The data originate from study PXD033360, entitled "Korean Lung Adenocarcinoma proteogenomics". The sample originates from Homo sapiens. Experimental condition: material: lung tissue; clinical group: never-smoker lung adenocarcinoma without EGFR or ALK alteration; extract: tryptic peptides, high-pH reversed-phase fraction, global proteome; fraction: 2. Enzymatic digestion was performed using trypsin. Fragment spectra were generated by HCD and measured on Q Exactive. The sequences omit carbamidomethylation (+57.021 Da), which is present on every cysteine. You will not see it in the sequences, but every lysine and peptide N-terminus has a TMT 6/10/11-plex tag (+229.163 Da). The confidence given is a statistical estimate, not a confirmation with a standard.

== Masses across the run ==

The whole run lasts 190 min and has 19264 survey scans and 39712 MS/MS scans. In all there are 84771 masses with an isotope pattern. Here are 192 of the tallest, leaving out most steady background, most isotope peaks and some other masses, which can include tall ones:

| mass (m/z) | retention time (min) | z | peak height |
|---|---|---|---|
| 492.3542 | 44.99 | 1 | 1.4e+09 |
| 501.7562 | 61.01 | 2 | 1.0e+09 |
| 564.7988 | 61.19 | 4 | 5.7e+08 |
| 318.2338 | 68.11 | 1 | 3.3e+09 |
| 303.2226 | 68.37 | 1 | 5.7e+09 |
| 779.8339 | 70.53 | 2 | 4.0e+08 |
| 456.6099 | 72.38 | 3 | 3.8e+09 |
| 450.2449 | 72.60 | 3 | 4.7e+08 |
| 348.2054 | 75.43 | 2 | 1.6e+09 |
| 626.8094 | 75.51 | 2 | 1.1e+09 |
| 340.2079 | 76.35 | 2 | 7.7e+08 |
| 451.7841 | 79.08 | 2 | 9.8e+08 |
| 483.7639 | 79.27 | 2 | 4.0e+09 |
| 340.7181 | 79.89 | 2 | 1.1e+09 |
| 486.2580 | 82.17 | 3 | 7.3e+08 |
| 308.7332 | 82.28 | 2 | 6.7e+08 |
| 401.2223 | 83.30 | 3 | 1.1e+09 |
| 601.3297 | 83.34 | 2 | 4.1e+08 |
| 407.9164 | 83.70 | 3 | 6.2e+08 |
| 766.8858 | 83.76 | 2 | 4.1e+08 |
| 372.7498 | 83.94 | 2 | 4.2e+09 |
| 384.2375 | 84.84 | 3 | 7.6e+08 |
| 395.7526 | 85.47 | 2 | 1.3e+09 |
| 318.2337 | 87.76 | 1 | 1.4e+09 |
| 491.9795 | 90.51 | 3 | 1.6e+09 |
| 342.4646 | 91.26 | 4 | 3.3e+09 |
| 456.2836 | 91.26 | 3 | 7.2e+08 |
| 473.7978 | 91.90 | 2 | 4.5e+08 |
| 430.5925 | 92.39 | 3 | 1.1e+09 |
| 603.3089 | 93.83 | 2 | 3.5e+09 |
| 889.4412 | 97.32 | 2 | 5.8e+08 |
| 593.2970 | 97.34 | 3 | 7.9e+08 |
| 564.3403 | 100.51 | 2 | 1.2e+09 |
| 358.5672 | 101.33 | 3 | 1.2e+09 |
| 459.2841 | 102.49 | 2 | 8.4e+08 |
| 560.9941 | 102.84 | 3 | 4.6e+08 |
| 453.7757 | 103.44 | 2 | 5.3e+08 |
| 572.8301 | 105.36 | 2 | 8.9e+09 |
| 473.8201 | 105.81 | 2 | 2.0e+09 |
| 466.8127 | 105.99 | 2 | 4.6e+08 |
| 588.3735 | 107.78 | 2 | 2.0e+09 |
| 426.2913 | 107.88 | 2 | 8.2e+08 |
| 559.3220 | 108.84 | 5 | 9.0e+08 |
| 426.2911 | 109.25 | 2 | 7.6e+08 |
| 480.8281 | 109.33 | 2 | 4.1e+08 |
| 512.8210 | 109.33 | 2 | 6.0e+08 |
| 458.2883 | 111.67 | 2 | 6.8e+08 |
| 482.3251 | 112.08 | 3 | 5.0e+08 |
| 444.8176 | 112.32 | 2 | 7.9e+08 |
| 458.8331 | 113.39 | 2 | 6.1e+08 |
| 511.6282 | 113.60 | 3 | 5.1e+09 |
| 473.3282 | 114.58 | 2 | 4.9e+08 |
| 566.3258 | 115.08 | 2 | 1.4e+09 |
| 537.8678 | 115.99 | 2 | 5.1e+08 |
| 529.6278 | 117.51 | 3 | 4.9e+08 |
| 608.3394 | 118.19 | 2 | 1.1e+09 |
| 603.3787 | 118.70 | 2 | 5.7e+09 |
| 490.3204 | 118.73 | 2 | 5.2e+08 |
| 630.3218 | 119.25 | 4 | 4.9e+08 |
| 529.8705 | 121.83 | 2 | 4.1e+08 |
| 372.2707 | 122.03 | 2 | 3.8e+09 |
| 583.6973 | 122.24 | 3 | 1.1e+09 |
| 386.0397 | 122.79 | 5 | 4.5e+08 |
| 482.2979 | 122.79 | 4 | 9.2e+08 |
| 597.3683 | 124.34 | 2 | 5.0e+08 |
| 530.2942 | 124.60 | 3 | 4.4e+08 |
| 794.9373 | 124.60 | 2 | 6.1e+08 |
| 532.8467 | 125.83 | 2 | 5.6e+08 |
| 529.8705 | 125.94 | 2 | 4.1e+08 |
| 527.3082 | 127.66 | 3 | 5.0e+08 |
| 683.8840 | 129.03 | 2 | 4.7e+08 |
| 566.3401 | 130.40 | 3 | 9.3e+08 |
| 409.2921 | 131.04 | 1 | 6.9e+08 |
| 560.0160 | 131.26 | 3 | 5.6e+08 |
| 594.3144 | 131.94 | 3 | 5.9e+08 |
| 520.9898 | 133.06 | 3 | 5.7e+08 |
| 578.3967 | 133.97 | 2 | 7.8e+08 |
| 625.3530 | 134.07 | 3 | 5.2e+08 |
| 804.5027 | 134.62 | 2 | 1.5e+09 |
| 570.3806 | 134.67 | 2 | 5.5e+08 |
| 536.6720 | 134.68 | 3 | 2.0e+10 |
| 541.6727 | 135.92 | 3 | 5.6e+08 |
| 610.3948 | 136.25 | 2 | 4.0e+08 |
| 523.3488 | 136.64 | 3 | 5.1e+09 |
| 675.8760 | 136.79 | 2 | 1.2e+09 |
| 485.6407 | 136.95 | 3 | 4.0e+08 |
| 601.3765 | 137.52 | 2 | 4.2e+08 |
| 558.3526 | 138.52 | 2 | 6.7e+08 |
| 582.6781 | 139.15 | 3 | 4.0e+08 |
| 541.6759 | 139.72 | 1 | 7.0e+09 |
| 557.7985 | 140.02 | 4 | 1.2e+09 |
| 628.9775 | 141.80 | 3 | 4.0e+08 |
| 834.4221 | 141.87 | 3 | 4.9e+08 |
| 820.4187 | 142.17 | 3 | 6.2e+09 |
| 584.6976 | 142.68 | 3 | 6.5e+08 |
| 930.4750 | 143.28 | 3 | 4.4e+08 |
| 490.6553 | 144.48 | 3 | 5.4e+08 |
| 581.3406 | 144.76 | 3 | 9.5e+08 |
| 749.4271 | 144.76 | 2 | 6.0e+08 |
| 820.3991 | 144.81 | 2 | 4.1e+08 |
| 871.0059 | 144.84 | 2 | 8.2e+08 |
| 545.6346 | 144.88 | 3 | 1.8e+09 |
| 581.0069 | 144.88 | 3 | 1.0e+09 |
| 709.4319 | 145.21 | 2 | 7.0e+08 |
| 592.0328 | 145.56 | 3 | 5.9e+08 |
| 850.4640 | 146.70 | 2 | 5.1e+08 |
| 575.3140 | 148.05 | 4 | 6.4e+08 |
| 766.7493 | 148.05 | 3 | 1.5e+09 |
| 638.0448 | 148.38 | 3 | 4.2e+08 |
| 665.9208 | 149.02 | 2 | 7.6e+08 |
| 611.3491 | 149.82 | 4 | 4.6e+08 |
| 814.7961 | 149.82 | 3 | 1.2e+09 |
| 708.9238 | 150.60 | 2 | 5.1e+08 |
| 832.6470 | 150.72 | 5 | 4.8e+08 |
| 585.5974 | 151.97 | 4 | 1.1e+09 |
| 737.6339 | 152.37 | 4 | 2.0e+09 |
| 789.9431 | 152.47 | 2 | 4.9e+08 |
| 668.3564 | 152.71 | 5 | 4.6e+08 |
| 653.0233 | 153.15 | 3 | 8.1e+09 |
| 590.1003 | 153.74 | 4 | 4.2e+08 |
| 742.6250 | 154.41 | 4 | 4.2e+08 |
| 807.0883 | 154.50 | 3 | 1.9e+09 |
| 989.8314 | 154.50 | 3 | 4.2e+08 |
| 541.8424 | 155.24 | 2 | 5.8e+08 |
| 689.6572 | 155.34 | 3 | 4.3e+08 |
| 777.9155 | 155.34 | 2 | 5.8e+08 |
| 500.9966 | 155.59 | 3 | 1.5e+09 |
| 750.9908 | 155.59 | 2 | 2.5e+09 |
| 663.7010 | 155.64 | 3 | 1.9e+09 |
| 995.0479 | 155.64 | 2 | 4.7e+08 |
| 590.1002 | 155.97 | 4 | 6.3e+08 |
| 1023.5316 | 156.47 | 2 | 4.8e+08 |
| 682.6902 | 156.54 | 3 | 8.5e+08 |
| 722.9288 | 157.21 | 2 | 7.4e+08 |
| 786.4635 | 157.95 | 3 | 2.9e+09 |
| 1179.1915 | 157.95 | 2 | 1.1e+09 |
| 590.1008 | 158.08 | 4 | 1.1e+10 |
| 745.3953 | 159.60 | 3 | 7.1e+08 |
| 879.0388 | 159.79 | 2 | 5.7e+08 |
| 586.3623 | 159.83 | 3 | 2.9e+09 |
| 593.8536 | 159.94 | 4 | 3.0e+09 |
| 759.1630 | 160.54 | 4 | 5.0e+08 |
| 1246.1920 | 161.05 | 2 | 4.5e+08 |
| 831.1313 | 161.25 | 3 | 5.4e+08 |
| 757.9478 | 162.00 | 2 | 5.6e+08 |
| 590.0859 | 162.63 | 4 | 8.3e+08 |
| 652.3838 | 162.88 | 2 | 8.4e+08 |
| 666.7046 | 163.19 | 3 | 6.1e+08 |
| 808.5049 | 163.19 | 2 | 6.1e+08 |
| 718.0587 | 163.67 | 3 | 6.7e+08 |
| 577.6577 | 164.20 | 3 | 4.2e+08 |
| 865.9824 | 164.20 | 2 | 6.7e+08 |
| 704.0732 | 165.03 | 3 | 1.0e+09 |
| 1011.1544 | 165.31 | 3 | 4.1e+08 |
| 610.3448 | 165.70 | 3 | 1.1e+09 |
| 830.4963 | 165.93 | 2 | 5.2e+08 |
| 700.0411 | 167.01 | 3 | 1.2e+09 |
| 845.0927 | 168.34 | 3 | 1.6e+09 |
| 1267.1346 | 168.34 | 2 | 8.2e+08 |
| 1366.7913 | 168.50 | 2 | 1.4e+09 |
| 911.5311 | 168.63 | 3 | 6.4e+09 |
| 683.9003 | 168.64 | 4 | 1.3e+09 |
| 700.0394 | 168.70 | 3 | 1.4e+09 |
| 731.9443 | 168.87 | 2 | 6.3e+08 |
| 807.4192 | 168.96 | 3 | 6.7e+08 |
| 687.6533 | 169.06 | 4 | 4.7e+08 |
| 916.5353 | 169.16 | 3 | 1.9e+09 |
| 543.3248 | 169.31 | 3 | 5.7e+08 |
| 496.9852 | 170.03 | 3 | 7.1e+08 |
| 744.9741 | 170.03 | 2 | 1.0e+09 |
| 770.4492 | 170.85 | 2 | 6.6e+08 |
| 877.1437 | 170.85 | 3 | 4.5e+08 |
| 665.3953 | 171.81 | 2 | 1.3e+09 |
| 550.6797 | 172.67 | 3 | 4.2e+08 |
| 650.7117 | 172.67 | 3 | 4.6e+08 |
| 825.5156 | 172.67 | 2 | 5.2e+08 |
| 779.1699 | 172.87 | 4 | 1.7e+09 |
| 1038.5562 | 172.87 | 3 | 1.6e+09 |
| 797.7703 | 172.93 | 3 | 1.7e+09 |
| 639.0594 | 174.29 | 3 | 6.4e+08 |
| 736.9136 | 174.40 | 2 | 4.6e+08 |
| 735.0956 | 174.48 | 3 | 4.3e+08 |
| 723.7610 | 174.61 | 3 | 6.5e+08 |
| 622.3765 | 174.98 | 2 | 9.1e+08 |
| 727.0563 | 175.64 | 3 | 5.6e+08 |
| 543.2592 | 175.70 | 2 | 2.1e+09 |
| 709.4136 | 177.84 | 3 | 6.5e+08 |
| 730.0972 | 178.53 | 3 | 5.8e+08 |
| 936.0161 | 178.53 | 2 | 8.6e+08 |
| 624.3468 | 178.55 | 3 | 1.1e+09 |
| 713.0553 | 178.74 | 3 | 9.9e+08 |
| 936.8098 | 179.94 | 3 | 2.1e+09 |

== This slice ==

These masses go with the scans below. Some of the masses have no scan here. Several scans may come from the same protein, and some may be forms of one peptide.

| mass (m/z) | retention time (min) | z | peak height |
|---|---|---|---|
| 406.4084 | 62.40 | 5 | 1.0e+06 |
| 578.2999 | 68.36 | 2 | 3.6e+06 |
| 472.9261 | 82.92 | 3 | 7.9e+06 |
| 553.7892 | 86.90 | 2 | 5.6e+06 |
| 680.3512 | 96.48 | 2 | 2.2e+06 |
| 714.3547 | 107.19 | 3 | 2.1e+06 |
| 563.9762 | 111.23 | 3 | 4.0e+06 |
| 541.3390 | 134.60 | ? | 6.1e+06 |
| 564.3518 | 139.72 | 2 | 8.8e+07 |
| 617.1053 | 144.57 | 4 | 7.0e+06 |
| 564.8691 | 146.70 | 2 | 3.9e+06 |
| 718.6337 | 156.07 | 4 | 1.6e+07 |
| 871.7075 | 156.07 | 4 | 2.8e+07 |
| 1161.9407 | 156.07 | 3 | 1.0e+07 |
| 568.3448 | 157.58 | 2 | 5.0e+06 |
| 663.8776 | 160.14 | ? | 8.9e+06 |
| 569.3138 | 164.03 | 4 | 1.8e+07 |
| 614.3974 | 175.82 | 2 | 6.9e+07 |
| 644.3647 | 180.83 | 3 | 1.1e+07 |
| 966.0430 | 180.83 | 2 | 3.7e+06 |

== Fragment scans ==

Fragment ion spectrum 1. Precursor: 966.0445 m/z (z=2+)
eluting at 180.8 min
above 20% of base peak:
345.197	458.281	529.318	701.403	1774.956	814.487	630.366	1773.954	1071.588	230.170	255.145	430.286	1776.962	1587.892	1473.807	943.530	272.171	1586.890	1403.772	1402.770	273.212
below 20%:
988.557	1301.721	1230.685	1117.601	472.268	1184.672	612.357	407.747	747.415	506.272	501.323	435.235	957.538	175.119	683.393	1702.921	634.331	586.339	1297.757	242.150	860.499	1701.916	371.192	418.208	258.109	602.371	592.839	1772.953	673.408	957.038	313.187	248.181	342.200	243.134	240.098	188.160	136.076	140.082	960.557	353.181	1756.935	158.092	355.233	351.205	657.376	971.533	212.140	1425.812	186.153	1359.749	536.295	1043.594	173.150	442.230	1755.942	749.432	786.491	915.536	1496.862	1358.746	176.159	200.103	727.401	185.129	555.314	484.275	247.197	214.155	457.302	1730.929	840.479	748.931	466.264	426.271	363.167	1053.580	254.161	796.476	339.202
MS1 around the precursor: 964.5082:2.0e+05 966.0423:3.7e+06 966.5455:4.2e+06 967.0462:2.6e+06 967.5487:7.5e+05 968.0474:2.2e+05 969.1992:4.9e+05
Fragment assignments:
175.119	y1
272.171	y2
435.235	y3
506.272	y4
634.331	y5
747.415	y6
860.499	y7
988.557	y8
1117.601	y9
1230.685	y10
1301.721	y11
1402.770	y12
1473.807	y13
1586.890	y14
345.197	b1
458.281	b2
529.318	b3
630.366	b4
701.403	b5
814.487	b6
943.530	b7
1071.588	b8
1184.672	b9
1297.757	b10
1425.812	b11
1496.862	b12
158.092	y1-NH3
254.161	y2-H2O
255.145	y2-NH3
418.208	y3-NH3
971.533	y8-NH3
612.357	b4-H2O
683.393	b5-H2O
796.476	b6-H2O
1053.580	b8-H2O
430.286	a2
501.323	a3
602.371	a4
673.408	a5
786.491	a6
915.536	a7
1043.594	a8
957.038	p-H2O 2+
957.538	p-NH3 2+
185.129	int. LA
200.103	int. QA
214.155	int. QL-CO
240.098	int. EQ-H2O
242.150	int. QL
243.134	int. LE
258.109	int. EQ
313.187	int. LQA
353.181	int. LEQ-H2O
355.233	int. QLL
363.167	int. QAY
371.192	int. LEQ
426.271	int. LLQA
442.230	int. ALEQ
484.275	int. LEQL
136.076	imm. Y
230.170	tag ion
1403.772	y12 isotope
1587.892	y14 isotope
Best hit: DLATALEQLLQAYPR
Match confidence: 99%
Other possibilities: -
Protein: BH3-interacting domain death agonist (BID, P55957)

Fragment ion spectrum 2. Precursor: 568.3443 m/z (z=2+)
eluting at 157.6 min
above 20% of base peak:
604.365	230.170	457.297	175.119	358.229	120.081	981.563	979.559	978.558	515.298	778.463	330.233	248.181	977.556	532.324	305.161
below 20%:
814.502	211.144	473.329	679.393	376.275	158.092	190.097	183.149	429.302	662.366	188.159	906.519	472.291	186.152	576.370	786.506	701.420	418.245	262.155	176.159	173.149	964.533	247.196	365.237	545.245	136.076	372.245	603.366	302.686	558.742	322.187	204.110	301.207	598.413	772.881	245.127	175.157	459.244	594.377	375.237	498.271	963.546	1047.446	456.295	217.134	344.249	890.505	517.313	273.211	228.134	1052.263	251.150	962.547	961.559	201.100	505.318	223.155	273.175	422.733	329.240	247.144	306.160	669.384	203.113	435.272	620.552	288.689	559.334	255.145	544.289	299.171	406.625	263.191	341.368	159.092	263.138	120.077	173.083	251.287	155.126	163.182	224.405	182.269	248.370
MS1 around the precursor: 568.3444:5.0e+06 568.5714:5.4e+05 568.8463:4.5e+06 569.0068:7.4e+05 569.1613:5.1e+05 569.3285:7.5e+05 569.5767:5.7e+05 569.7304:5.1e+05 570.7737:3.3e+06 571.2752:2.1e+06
Fragment assignments:
175.119	y1
322.187	y2
435.272	y3
532.324	y4
679.393	y5
778.463	y6
358.229	b1
457.297	b2
604.365	b3
701.420	b4
814.502	b5
158.092	y1-NH3
305.161	y2-NH3
418.245	y3-NH3
515.298	y4-NH3
662.366	y5-NH3
330.233	a1
429.302	a2
576.370	a3
786.506	a5
559.334	p-H2O 2+
183.149	int. PL-CO
211.144	int. PL
217.134	int. FP-CO
245.127	int. FP
247.144	int. VF
120.081	imm. F
230.170	tag ion
Best hit: QVFPLFR
Match confidence: 99%
Other possibilities: -
Protein: Nonsense-mediated mRNA decay factor SMG8 (SMG8, Q8ND04)

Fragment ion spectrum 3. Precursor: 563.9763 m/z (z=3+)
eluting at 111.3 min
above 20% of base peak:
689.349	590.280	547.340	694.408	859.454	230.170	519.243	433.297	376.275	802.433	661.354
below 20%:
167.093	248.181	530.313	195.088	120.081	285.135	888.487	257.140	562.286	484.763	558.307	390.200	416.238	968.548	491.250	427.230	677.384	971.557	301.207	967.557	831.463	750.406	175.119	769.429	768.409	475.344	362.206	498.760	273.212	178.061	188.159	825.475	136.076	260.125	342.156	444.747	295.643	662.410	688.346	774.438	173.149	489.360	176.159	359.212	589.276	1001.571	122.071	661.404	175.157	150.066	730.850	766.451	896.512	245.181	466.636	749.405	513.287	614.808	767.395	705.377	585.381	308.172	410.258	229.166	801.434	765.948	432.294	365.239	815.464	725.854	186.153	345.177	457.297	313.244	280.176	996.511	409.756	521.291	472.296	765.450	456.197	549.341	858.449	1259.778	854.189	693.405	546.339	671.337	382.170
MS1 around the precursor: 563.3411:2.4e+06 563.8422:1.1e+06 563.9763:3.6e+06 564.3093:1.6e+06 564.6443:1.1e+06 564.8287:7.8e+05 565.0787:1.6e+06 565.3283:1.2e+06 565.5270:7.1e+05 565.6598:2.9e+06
Fragment assignments:
376.275	y1
433.297	y2
547.340	y3
694.408	y4
831.463	y5
416.238	y5 2+
888.487	y6
444.747	y6 2+
1001.571	y7
390.200	b1
519.243	b2
590.280	b3
689.349	b4
802.433	b5
859.454	b6
996.511	b7
498.760	b7 2+
530.313	y3-NH3
677.384	y4-NH3
671.337	b4-H2O
362.206	a1
491.250	a2
562.286	a3
661.354	a4
774.438	a5
167.093	int. GH-CO
195.088	int. GH
257.140	int. HF-CO
285.135	int. HF
308.172	int. IGH
342.156	int. GHF
456.197	int. GHFN
120.081	imm. F
230.170	tag ion
Best hit: CEAVIGHFNGK
Match confidence: 99%
Other possibilities: -
Protein: RNA-binding motif, single-stranded-interacting protein 1 (RBMS1, P29558)

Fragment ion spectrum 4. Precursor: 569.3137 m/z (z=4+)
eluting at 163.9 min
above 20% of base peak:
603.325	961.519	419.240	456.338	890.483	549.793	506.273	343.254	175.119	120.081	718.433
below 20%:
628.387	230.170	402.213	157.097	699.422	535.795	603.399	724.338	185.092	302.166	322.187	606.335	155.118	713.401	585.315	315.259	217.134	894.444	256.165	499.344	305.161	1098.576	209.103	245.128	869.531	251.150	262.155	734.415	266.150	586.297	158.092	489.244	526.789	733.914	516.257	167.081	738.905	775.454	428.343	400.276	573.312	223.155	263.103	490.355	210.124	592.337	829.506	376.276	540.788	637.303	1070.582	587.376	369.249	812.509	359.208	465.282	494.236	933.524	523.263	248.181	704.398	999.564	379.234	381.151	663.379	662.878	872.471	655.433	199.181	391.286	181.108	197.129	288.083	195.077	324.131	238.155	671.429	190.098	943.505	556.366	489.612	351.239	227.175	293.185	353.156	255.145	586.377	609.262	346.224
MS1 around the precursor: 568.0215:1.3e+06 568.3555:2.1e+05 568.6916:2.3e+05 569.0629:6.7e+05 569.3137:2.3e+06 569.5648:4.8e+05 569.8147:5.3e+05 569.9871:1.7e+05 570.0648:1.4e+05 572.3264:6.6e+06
Fragment assignments:
175.119	y1
322.187	y2
419.240	y3
210.124	y3 2+
506.273	y4
603.325	y5
302.166	y5 2+
343.254	b1
456.338	b2
718.433	b4
775.454	b5
890.483	b6
961.519	b7
1098.576	b8
549.793	b8 2+
606.335	b9 2+
662.878	b10 2+
158.092	y1-NH3
305.161	y2-NH3
402.213	y3-NH3
489.244	y4-NH3
245.128	y4-NH3 2+
585.315	y5-H2O
586.297	y5-NH3
999.564	y9-CH4SO
872.471	b6-H2O
943.505	b7-H2O
540.788	b8-H2O 2+
315.259	a1
428.343	a2
933.524	a7
1070.582	a8
157.097	int. PS-CO
167.081	int. PS-H2O
181.108	int. AH-CO
185.092	int. PS
199.181	int. LL-CO
209.103	int. AH
223.155	int. HL-CO
227.175	int. LL
251.150	int. HL
263.103	int. FD
288.083	int. DGD
324.131	int. DAH
381.151	int. GDAH
120.081	imm. F
230.170	tag ion
663.379	b10 2+ isotope
Best hit: LLFDGDAHLLM[+15.9949]SIPSPFR
Match confidence: 90%
Other possibilities: -
Protein: IgGFc-binding protein (FCGBP, Q9Y6R7)

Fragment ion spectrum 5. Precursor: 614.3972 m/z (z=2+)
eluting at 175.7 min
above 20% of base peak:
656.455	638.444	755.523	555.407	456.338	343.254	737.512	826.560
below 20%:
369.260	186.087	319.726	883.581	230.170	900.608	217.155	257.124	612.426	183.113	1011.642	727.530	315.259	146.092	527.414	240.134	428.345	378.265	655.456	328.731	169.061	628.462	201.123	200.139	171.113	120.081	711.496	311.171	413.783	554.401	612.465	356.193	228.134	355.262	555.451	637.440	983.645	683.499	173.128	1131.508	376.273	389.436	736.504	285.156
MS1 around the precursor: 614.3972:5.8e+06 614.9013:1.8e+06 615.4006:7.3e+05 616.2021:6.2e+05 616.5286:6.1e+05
Fragment assignments:
217.155	y2
343.254	b1
456.338	b2
555.407	b3
656.455	b4
755.523	b5
826.560	b6
883.581	b7
1011.642	b8
638.444	b4-H2O
737.512	b5-H2O
315.259	a1
428.345	a2
527.414	a3
628.462	a4
727.530	a5
983.645	a8
171.113	int. VA
173.128	int. VT-CO
183.113	int. VT-H2O
186.087	int. GQ
200.139	int. QV-CO
201.123	int. VT
228.134	int. QV
257.124	int. AGQ
285.156	int. GQV
356.193	int. VAGQ
230.170	tag ion
Best hit: LLVTVAGQVV
Match confidence: 99%
Other possibilities: -
Protein: IgGFc-binding protein (FCGBP, Q9Y6R7)

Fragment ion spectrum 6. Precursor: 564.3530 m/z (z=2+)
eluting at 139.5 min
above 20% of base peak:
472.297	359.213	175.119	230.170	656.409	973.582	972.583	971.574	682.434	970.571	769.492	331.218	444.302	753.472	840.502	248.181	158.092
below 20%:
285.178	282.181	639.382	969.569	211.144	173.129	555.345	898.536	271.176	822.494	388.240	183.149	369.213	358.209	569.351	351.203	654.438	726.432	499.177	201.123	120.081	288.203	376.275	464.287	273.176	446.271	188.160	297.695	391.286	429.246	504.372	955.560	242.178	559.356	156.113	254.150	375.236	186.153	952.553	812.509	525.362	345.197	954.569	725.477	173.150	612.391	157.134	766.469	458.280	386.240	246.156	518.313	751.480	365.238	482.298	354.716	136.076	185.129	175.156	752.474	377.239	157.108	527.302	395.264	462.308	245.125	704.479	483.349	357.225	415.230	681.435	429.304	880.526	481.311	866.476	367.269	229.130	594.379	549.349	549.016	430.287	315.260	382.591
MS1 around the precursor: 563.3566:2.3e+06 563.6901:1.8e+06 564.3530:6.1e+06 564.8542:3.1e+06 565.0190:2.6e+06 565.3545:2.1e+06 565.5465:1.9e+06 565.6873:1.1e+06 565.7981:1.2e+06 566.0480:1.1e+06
Fragment assignments:
175.119	y1
288.203	y2
375.236	y3
446.271	y4
559.356	y5
656.409	y6
769.492	y7
359.213	b1
472.297	b2
569.351	b3
682.434	b4
753.472	b5
840.502	b6
157.108	y1-H2O
158.092	y1-NH3
271.176	y2-NH3
357.225	y3-H2O
358.209	y3-NH3
429.246	y4-NH3
639.382	y6-NH3
751.480	y7-H2O
822.494	b6-H2O
331.218	a1
444.302	a2
654.438	a4
725.477	a5
812.509	a6
555.345	p-H2O 2+
157.134	int. LA-CO
173.129	int. SL-CO
183.149	int. IP-CO
185.129	int. LA
201.123	int. SL
211.144	int. IP
282.181	int. PLA
369.213	int. PLAS
395.264	int. IPLA
482.298	int. PLASL
230.170	tag ion
Best hit: EIPLASLR
Match confidence: 99%
Other possibilities: -
Protein: Collagen alpha-1(VIII) chain (COL8A1, P27658)

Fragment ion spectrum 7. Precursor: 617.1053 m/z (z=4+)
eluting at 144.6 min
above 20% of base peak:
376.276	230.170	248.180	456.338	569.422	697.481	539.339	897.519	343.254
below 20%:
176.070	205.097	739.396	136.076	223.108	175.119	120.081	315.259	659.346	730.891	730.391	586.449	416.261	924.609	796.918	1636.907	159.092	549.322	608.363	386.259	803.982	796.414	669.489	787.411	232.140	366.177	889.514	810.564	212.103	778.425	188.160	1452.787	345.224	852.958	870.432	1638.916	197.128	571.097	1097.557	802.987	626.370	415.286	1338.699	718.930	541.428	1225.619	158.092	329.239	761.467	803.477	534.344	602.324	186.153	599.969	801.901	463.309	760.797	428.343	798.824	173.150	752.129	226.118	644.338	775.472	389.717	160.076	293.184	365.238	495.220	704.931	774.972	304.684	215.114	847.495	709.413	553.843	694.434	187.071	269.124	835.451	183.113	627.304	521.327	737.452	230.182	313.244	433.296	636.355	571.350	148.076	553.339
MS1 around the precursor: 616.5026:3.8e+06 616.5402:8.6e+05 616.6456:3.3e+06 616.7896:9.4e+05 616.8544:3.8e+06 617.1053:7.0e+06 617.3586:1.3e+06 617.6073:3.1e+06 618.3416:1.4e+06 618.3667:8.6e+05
Fragment assignments:
376.276	y1
539.339	y2
626.370	y3
343.254	b1
456.338	b2
569.422	b3
697.481	b4
810.564	b5
924.609	b6
774.972	b11 2+
803.477	b12 2+
521.327	y2-H2O
608.363	y3-H2O
304.684	y3-H2O 2+
709.413	y4-CH4SO
315.259	a1
428.343	a2
541.428	a3
669.489	a4
136.076	imm. Y
230.170	tag ion
775.472	b11 2+ isotope
803.982	b12 2+ isotope
Best hit: LLLQINPERELGSM[+15.9949]SYK
Match confidence: 90%
Other possibilities: -
Protein: Huntingtin (HTT, P42858)

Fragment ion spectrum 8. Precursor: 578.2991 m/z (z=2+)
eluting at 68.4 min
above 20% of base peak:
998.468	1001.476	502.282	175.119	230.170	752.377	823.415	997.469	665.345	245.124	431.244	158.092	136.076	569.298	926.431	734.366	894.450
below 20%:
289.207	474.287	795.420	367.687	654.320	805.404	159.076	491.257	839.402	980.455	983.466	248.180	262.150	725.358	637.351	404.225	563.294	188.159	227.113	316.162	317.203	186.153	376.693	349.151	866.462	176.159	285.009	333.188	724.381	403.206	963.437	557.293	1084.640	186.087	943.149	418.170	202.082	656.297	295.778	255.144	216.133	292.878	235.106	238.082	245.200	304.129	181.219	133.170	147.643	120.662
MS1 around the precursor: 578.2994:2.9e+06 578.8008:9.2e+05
Fragment assignments:
175.119	y1
262.150	y2
333.188	y3
404.225	y4
491.257	y5
654.320	y6
725.358	y7
839.402	y8
317.203	b1
431.244	b2
502.282	b3
665.345	b4
752.377	b5
823.415	b6
894.450	b7
158.092	y1-NH3
245.124	y2-NH3
316.162	y3-NH3
734.366	b5-H2O
805.404	b6-H2O
289.207	a1
474.287	a3
637.351	a4
724.381	a5
795.420	a6
866.462	a7
569.298	p-H2O 2+
159.076	int. SA
186.087	int. NA
235.106	int. AY
349.151	int. NAY
136.076	imm. Y
230.170	tag ion
Best hit: SNAYSAASR
Match confidence: 99%
Other possibilities: -
Protein: Transmembrane channel-like protein 5 (TMC5, Q6UXY8)

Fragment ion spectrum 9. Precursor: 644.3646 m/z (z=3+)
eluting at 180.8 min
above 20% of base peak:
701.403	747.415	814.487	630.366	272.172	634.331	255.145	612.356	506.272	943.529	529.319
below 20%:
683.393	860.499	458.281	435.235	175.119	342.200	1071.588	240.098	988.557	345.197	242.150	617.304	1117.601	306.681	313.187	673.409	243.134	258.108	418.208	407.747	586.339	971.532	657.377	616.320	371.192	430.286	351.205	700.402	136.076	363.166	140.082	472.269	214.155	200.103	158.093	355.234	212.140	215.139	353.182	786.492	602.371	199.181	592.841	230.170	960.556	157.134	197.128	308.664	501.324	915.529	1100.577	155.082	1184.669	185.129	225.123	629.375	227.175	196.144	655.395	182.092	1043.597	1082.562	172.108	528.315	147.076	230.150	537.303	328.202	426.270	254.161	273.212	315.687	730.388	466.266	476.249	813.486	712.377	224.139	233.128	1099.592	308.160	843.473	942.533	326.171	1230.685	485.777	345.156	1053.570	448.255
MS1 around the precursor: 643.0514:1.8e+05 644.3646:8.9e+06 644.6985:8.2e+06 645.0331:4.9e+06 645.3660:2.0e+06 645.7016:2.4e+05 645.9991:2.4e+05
Same neutral mass as scan 1, in a different charge state and at about the same time. Recurring here: that scan's y3, y4, y5, y6, y7, y8, y9 and y10.
Fragment assignments:
175.119	y1
272.172	y2
435.235	y3
506.272	y4
634.331	y5
747.415	y6
860.499	y7
988.557	y8
1117.601	y9
1230.685	y10
345.197	b1
458.281	b2
529.319	b3
630.366	b4
701.403	b5
814.487	b6
943.529	b7
1071.588	b8
1184.669	b9
158.093	y1-NH3
254.161	y2-H2O
255.145	y2-NH3
418.208	y3-NH3
617.304	y5-NH3
730.388	y6-NH3
843.473	y7-NH3
971.532	y8-NH3
1099.592	y9-H2O
1100.577	y9-NH3
612.356	b4-H2O
683.393	b5-H2O
1053.570	b8-H2O
430.286	a2
501.324	a3
602.371	a4
673.409	a5
786.492	a6
915.529	a7
1043.597	a8
157.134	int. LA-CO
172.108	int. QA-CO
185.129	int. LA
199.181	int. LL-CO
200.103	int. QA
214.155	int. QL-CO
215.139	int. LE-CO
225.123	int. LE-H2O
227.175	int. LL
240.098	int. EQ-H2O
242.150	int. QL
243.134	int. LE
258.108	int. EQ
313.187	int. LQA
353.182	int. LEQ-H2O
355.234	int. QLL
363.166	int. QAY
371.192	int. LEQ
426.270	int. LLQA
476.249	int. LQAY
136.076	imm. Y
230.170	tag ion
Best hit: DLATALEQLLQAYPR
Match confidence: 99%
Other possibilities: -
Protein: BH3-interacting domain death agonist (BID, P55957)

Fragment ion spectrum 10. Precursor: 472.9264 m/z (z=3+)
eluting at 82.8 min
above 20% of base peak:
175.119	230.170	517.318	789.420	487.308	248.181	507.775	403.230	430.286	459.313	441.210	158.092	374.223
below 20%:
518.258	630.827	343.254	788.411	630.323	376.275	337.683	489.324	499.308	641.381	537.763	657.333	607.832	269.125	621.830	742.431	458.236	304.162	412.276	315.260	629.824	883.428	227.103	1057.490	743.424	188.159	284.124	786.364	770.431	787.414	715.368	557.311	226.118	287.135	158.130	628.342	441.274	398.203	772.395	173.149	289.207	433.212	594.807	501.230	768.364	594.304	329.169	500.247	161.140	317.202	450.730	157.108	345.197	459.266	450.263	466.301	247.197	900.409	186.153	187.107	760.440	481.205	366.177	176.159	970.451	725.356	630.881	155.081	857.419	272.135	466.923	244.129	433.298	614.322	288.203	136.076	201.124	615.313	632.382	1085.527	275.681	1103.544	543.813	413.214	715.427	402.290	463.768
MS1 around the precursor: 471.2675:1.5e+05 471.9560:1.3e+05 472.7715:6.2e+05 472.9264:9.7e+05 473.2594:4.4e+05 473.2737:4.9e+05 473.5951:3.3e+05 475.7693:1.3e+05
Fragment assignments:
175.119	y1
304.162	y2
403.230	y3
518.258	y4
337.683	y5 2+
450.730	y7 2+
537.763	y9 2+
343.254	b1
430.286	b2
517.318	b3
450.263	b6 2+
507.775	b7 2+
557.311	b8 2+
621.830	b9 2+
157.108	y1-H2O
158.092	y1-NH3
287.135	y2-NH3
500.247	y4-H2O
501.230	y4-NH3
657.333	y5-NH3
329.169	y5-NH3 2+
883.428	y7-NH3
970.451	y8-NH3
1057.490	y9-NH3
412.276	b2-H2O
499.308	b3-H2O
315.260	a1
402.290	a2
489.324	a3
466.923	p-H2O 3+
227.103	int. PE
272.135	int. RD
230.170	tag ion
Best hit: LSSPERDVER
Match confidence: 99%
Other possibilities: -
Protein: Coatomer subunit epsilon (COPE, O14579)

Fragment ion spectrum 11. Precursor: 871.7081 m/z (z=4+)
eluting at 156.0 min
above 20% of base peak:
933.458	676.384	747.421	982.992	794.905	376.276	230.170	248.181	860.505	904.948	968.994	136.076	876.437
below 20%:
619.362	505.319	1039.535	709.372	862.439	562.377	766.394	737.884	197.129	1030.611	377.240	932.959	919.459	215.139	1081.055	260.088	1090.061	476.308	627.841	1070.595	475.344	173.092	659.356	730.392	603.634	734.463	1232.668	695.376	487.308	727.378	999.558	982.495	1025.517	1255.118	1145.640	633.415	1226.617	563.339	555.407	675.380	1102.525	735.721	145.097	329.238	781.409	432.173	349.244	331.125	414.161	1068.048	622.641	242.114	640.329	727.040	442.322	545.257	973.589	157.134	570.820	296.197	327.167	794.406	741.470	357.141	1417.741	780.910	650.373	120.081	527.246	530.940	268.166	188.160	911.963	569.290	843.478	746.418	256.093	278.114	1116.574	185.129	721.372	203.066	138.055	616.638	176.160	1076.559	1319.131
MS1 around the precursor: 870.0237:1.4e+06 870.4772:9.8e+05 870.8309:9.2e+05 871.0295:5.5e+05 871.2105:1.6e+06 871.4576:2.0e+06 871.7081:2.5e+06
Fragment assignments:
376.276	y1
475.344	y2
562.377	y3
633.415	y4
734.463	y5
329.238	b1
442.322	b2
555.407	b3
741.470	b5
999.558	b7
1070.595	b8
1102.525	b18 2+
230.170	tag ion
Best hit: VLLGEEEALEDDSESRSDVSSSALTASVK with an M+2 precursor
Match confidence: 90%
Other possibilities: -
Protein: Huntingtin (HTT, P42858)

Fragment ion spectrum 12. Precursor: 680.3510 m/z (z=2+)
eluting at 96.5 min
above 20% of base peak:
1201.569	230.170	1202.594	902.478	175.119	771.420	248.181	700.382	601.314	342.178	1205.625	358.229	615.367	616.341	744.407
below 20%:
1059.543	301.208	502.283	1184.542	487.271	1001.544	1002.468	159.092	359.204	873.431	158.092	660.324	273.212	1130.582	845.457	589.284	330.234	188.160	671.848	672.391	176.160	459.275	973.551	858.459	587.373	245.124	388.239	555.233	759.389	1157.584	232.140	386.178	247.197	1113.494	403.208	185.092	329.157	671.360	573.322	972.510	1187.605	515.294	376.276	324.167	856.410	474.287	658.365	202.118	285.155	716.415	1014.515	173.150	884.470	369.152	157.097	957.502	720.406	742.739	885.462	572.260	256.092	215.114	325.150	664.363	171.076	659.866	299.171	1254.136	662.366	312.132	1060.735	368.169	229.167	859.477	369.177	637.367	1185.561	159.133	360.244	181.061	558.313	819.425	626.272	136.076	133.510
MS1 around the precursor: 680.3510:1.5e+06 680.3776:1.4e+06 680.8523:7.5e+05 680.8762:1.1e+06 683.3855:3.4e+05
Fragment assignments:
175.119	y1
232.140	y2
403.208	y4
589.284	y5
660.324	y6
759.389	y7
873.431	y8
1002.468	y9
358.229	b1
487.271	b2
601.314	b3
700.382	b4
771.420	b5
957.502	b6
1014.515	b7
158.092	y1-NH3
215.114	y2-NH3
329.157	y3-NH3
386.178	y4-NH3
572.260	y5-NH3
856.410	y8-NH3
330.234	a1
459.275	a2
573.322	a3
672.391	a4
285.155	int. NVA
159.092	imm. W
230.170	tag ion
Best hit: QENVAWGNGR
Match confidence: 99%
Other possibilities: -
Protein: IgGFc-binding protein (FCGBP, Q9Y6R7)

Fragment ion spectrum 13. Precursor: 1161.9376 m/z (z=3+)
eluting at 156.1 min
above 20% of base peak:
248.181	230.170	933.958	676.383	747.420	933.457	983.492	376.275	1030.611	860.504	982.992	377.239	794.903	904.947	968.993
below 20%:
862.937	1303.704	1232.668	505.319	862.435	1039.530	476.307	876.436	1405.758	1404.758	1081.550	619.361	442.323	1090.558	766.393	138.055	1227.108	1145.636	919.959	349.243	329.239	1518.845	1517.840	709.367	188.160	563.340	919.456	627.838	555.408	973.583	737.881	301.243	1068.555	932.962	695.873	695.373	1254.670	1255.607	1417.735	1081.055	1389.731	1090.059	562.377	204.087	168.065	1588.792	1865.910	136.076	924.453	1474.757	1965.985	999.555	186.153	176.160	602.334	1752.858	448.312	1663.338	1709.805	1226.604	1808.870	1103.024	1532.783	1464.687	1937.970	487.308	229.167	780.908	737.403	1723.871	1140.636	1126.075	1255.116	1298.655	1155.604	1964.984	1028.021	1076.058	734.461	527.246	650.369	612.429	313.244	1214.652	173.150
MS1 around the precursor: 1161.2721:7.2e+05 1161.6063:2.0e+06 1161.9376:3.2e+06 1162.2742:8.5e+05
Fragment assignments:
376.275	y1
562.377	y3
734.461	y5
1028.021	y18 2+
329.239	b1
442.323	b2
555.408	b3
612.429	b4
999.555	b7
301.243	a1
230.170	tag ion
Best hit: VLLGEEEALEDDSESRSDVSSSALTASVK with an M+2 precursor
Match confidence: 45%
Other possibilities: -
Protein: Huntingtin (HTT, P42858), if the peptide is right

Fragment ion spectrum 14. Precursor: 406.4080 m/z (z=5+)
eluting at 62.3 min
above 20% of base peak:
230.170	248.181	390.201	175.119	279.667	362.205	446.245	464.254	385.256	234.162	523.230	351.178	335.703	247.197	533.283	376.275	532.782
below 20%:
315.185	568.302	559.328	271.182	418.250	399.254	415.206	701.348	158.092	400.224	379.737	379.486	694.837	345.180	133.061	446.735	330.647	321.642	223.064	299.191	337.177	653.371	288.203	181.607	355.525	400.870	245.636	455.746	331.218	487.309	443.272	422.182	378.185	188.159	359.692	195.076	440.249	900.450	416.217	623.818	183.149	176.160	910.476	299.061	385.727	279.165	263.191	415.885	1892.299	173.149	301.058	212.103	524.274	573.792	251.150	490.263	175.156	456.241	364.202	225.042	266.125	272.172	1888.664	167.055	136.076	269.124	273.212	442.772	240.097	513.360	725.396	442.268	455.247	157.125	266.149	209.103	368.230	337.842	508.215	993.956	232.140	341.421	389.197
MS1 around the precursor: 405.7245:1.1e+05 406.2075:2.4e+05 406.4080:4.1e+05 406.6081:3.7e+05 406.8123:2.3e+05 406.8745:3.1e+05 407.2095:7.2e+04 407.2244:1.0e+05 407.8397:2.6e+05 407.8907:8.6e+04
Fragment assignments:
175.119	y1
288.203	y2
385.256	y3
271.182	y4 2+
335.703	y5 2+
400.224	y6 2+
464.254	y7 2+
532.782	y8 2+
355.525	y8 3+
568.302	y9 2+
390.201	b1
158.092	y1-NH3
368.230	y3-NH3
653.371	y5-NH3
910.476	y7-NH3
455.247	y7-H2O 2+
524.274	y8-NH3 2+
623.818	y10-NH3 2+
701.348	b4-CH4SO
900.450	b6-CH4SO
362.205	a1
230.170	tag ion
533.283	y8 2+ isotope
Best hit: CM[+15.9949]IDQAHQEERPIR
Match confidence: 90%
Other possibilities: -
Protein: Eukaryotic translation initiation factor 3 subunit K (EIF3K, Q9UBQ5)

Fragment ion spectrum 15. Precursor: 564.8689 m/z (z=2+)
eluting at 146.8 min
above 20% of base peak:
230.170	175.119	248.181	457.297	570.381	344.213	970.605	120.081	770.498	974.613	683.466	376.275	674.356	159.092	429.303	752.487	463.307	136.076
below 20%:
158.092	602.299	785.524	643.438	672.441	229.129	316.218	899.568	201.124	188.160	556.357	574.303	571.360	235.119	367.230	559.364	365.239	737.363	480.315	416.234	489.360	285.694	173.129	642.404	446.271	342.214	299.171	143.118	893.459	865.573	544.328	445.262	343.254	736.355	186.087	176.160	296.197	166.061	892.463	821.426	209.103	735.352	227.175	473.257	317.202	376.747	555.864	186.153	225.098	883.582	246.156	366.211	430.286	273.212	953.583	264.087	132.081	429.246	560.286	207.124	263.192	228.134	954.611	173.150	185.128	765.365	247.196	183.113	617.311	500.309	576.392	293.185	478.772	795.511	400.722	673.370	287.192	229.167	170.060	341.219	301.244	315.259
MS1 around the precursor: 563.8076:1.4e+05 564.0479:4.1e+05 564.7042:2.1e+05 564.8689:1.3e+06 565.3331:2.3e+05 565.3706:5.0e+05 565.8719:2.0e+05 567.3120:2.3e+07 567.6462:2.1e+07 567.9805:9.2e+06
Fragment assignments:
175.119	y1
246.156	y2
446.271	y4
672.441	y6
785.524	y7
344.213	b1
457.297	b2
570.381	b3
683.466	b4
770.498	b5
883.582	b6
954.611	b7
158.092	y1-NH3
229.129	y2-NH3
342.214	y3-NH3
429.246	y4-NH3
752.487	b5-H2O
865.573	b6-H2O
316.218	a1
429.303	a2
555.864	p-H2O 2+
556.357	p-NH3 2+
230.170	tag ion
Best hit: NIIISLAR
Match confidence: 99%
Other possibilities: -
Protein: Huntingtin (HTT, P42858)

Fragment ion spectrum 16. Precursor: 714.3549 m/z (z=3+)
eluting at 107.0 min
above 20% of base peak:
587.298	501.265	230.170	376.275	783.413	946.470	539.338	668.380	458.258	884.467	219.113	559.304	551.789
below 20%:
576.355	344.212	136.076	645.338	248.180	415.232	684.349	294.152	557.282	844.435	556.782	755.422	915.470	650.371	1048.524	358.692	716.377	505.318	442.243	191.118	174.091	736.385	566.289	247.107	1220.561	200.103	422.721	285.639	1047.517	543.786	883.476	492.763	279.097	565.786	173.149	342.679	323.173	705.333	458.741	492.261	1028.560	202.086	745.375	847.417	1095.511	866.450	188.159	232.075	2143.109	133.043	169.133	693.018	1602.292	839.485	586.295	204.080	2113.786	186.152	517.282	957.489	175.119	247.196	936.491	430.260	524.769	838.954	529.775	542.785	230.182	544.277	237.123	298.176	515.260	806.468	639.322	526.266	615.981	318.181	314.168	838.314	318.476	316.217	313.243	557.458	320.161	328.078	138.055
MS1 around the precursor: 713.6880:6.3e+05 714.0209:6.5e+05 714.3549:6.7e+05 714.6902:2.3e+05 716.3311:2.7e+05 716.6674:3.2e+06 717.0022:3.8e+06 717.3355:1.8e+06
Fragment assignments:
376.275	y1
539.338	y2
668.380	y3
946.470	y5
1047.517	y6
344.212	b1
458.258	b2
587.298	b3
684.349	b4
783.413	b5
650.371	y3-H2O
515.260	y6-H2O 2+
866.450	b6-CH4SO
316.217	a1
430.260	a2
559.304	a3
755.422	a5
279.097	int. YD
136.076	imm. Y
230.170	tag ion
1048.524	y6 isotope
Best hit: NNEPVM[+15.9949]YTYDEYK with an M+1 precursor
Match confidence: 90%
Other possibilities: -
Protein: Collagen alpha-1(VIII) chain (COL8A1, P27658)

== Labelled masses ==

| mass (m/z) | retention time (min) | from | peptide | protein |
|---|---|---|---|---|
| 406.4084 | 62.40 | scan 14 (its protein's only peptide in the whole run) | CM[+15.9949]IDQAHQEERPIR | EIF3K (rests on one peptide) |
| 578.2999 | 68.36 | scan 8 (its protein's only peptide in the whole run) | SNAYSAASR | TMC5 (rests on one peptide) |
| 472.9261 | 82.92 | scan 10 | LSSPERDVER | COPE |
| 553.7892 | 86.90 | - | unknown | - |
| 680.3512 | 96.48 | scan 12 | QENVAWGNGR | FCGBP |
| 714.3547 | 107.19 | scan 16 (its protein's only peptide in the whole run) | NNEPVM[+15.9949]YTYDEYK with an M+1 precursor | COL8A1 (rests on one peptide) |
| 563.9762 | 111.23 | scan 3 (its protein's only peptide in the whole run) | CEAVIGHFNGK | RBMS1 (rests on one peptide) |
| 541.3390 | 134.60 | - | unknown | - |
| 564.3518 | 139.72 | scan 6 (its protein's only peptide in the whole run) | EIPLASLR | COL8A1 (rests on one peptide) |
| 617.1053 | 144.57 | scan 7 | LLLQINPERELGSM[+15.9949]SYK | HTT |
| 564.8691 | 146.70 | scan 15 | NIIISLAR | HTT |
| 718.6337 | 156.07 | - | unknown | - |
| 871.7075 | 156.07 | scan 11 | VLLGEEEALEDDSESRSDVSSSALTASVK with an M+2 precursor | HTT |
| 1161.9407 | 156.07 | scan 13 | VLLGEEEALEDDSESRSDVSSSALTASVK with an M+2 precursor (only a guess) | HTT, if the peptide is right |
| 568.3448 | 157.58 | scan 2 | QVFPLFR | SMG8 |
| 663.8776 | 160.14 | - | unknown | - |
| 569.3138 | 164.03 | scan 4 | LLFDGDAHLLM[+15.9949]SIPSPFR | FCGBP |
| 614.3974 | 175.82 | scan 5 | LLVTVAGQVV | FCGBP |
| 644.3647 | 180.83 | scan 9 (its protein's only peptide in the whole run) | DLATALEQLLQAYPR | BID (rests on one peptide) |
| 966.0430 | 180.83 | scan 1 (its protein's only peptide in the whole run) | DLATALEQLLQAYPR | BID (rests on one peptide) |

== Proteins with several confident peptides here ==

- Scans 4, 5 and 12: 3 peptides of IgGFc-binding protein (FCGBP, Q9Y6R7). These scans cover residues 1295-1304, 4910-4919 and 4962-4979 of its 5405 residues.
- Scans 6 and 16: 2 peptides of Collagen alpha-1(VIII) chain (COL8A1, P27658). These scans cover residues 110-117 and 681-693 of its 744 residues.
- Scans 7, 11 and 15: 3 peptides of Huntingtin (HTT, P42858). These scans cover residues 443-471, 2394-2401 and 2597-2613 of its 3142 residues. Scan 13 may belong here too.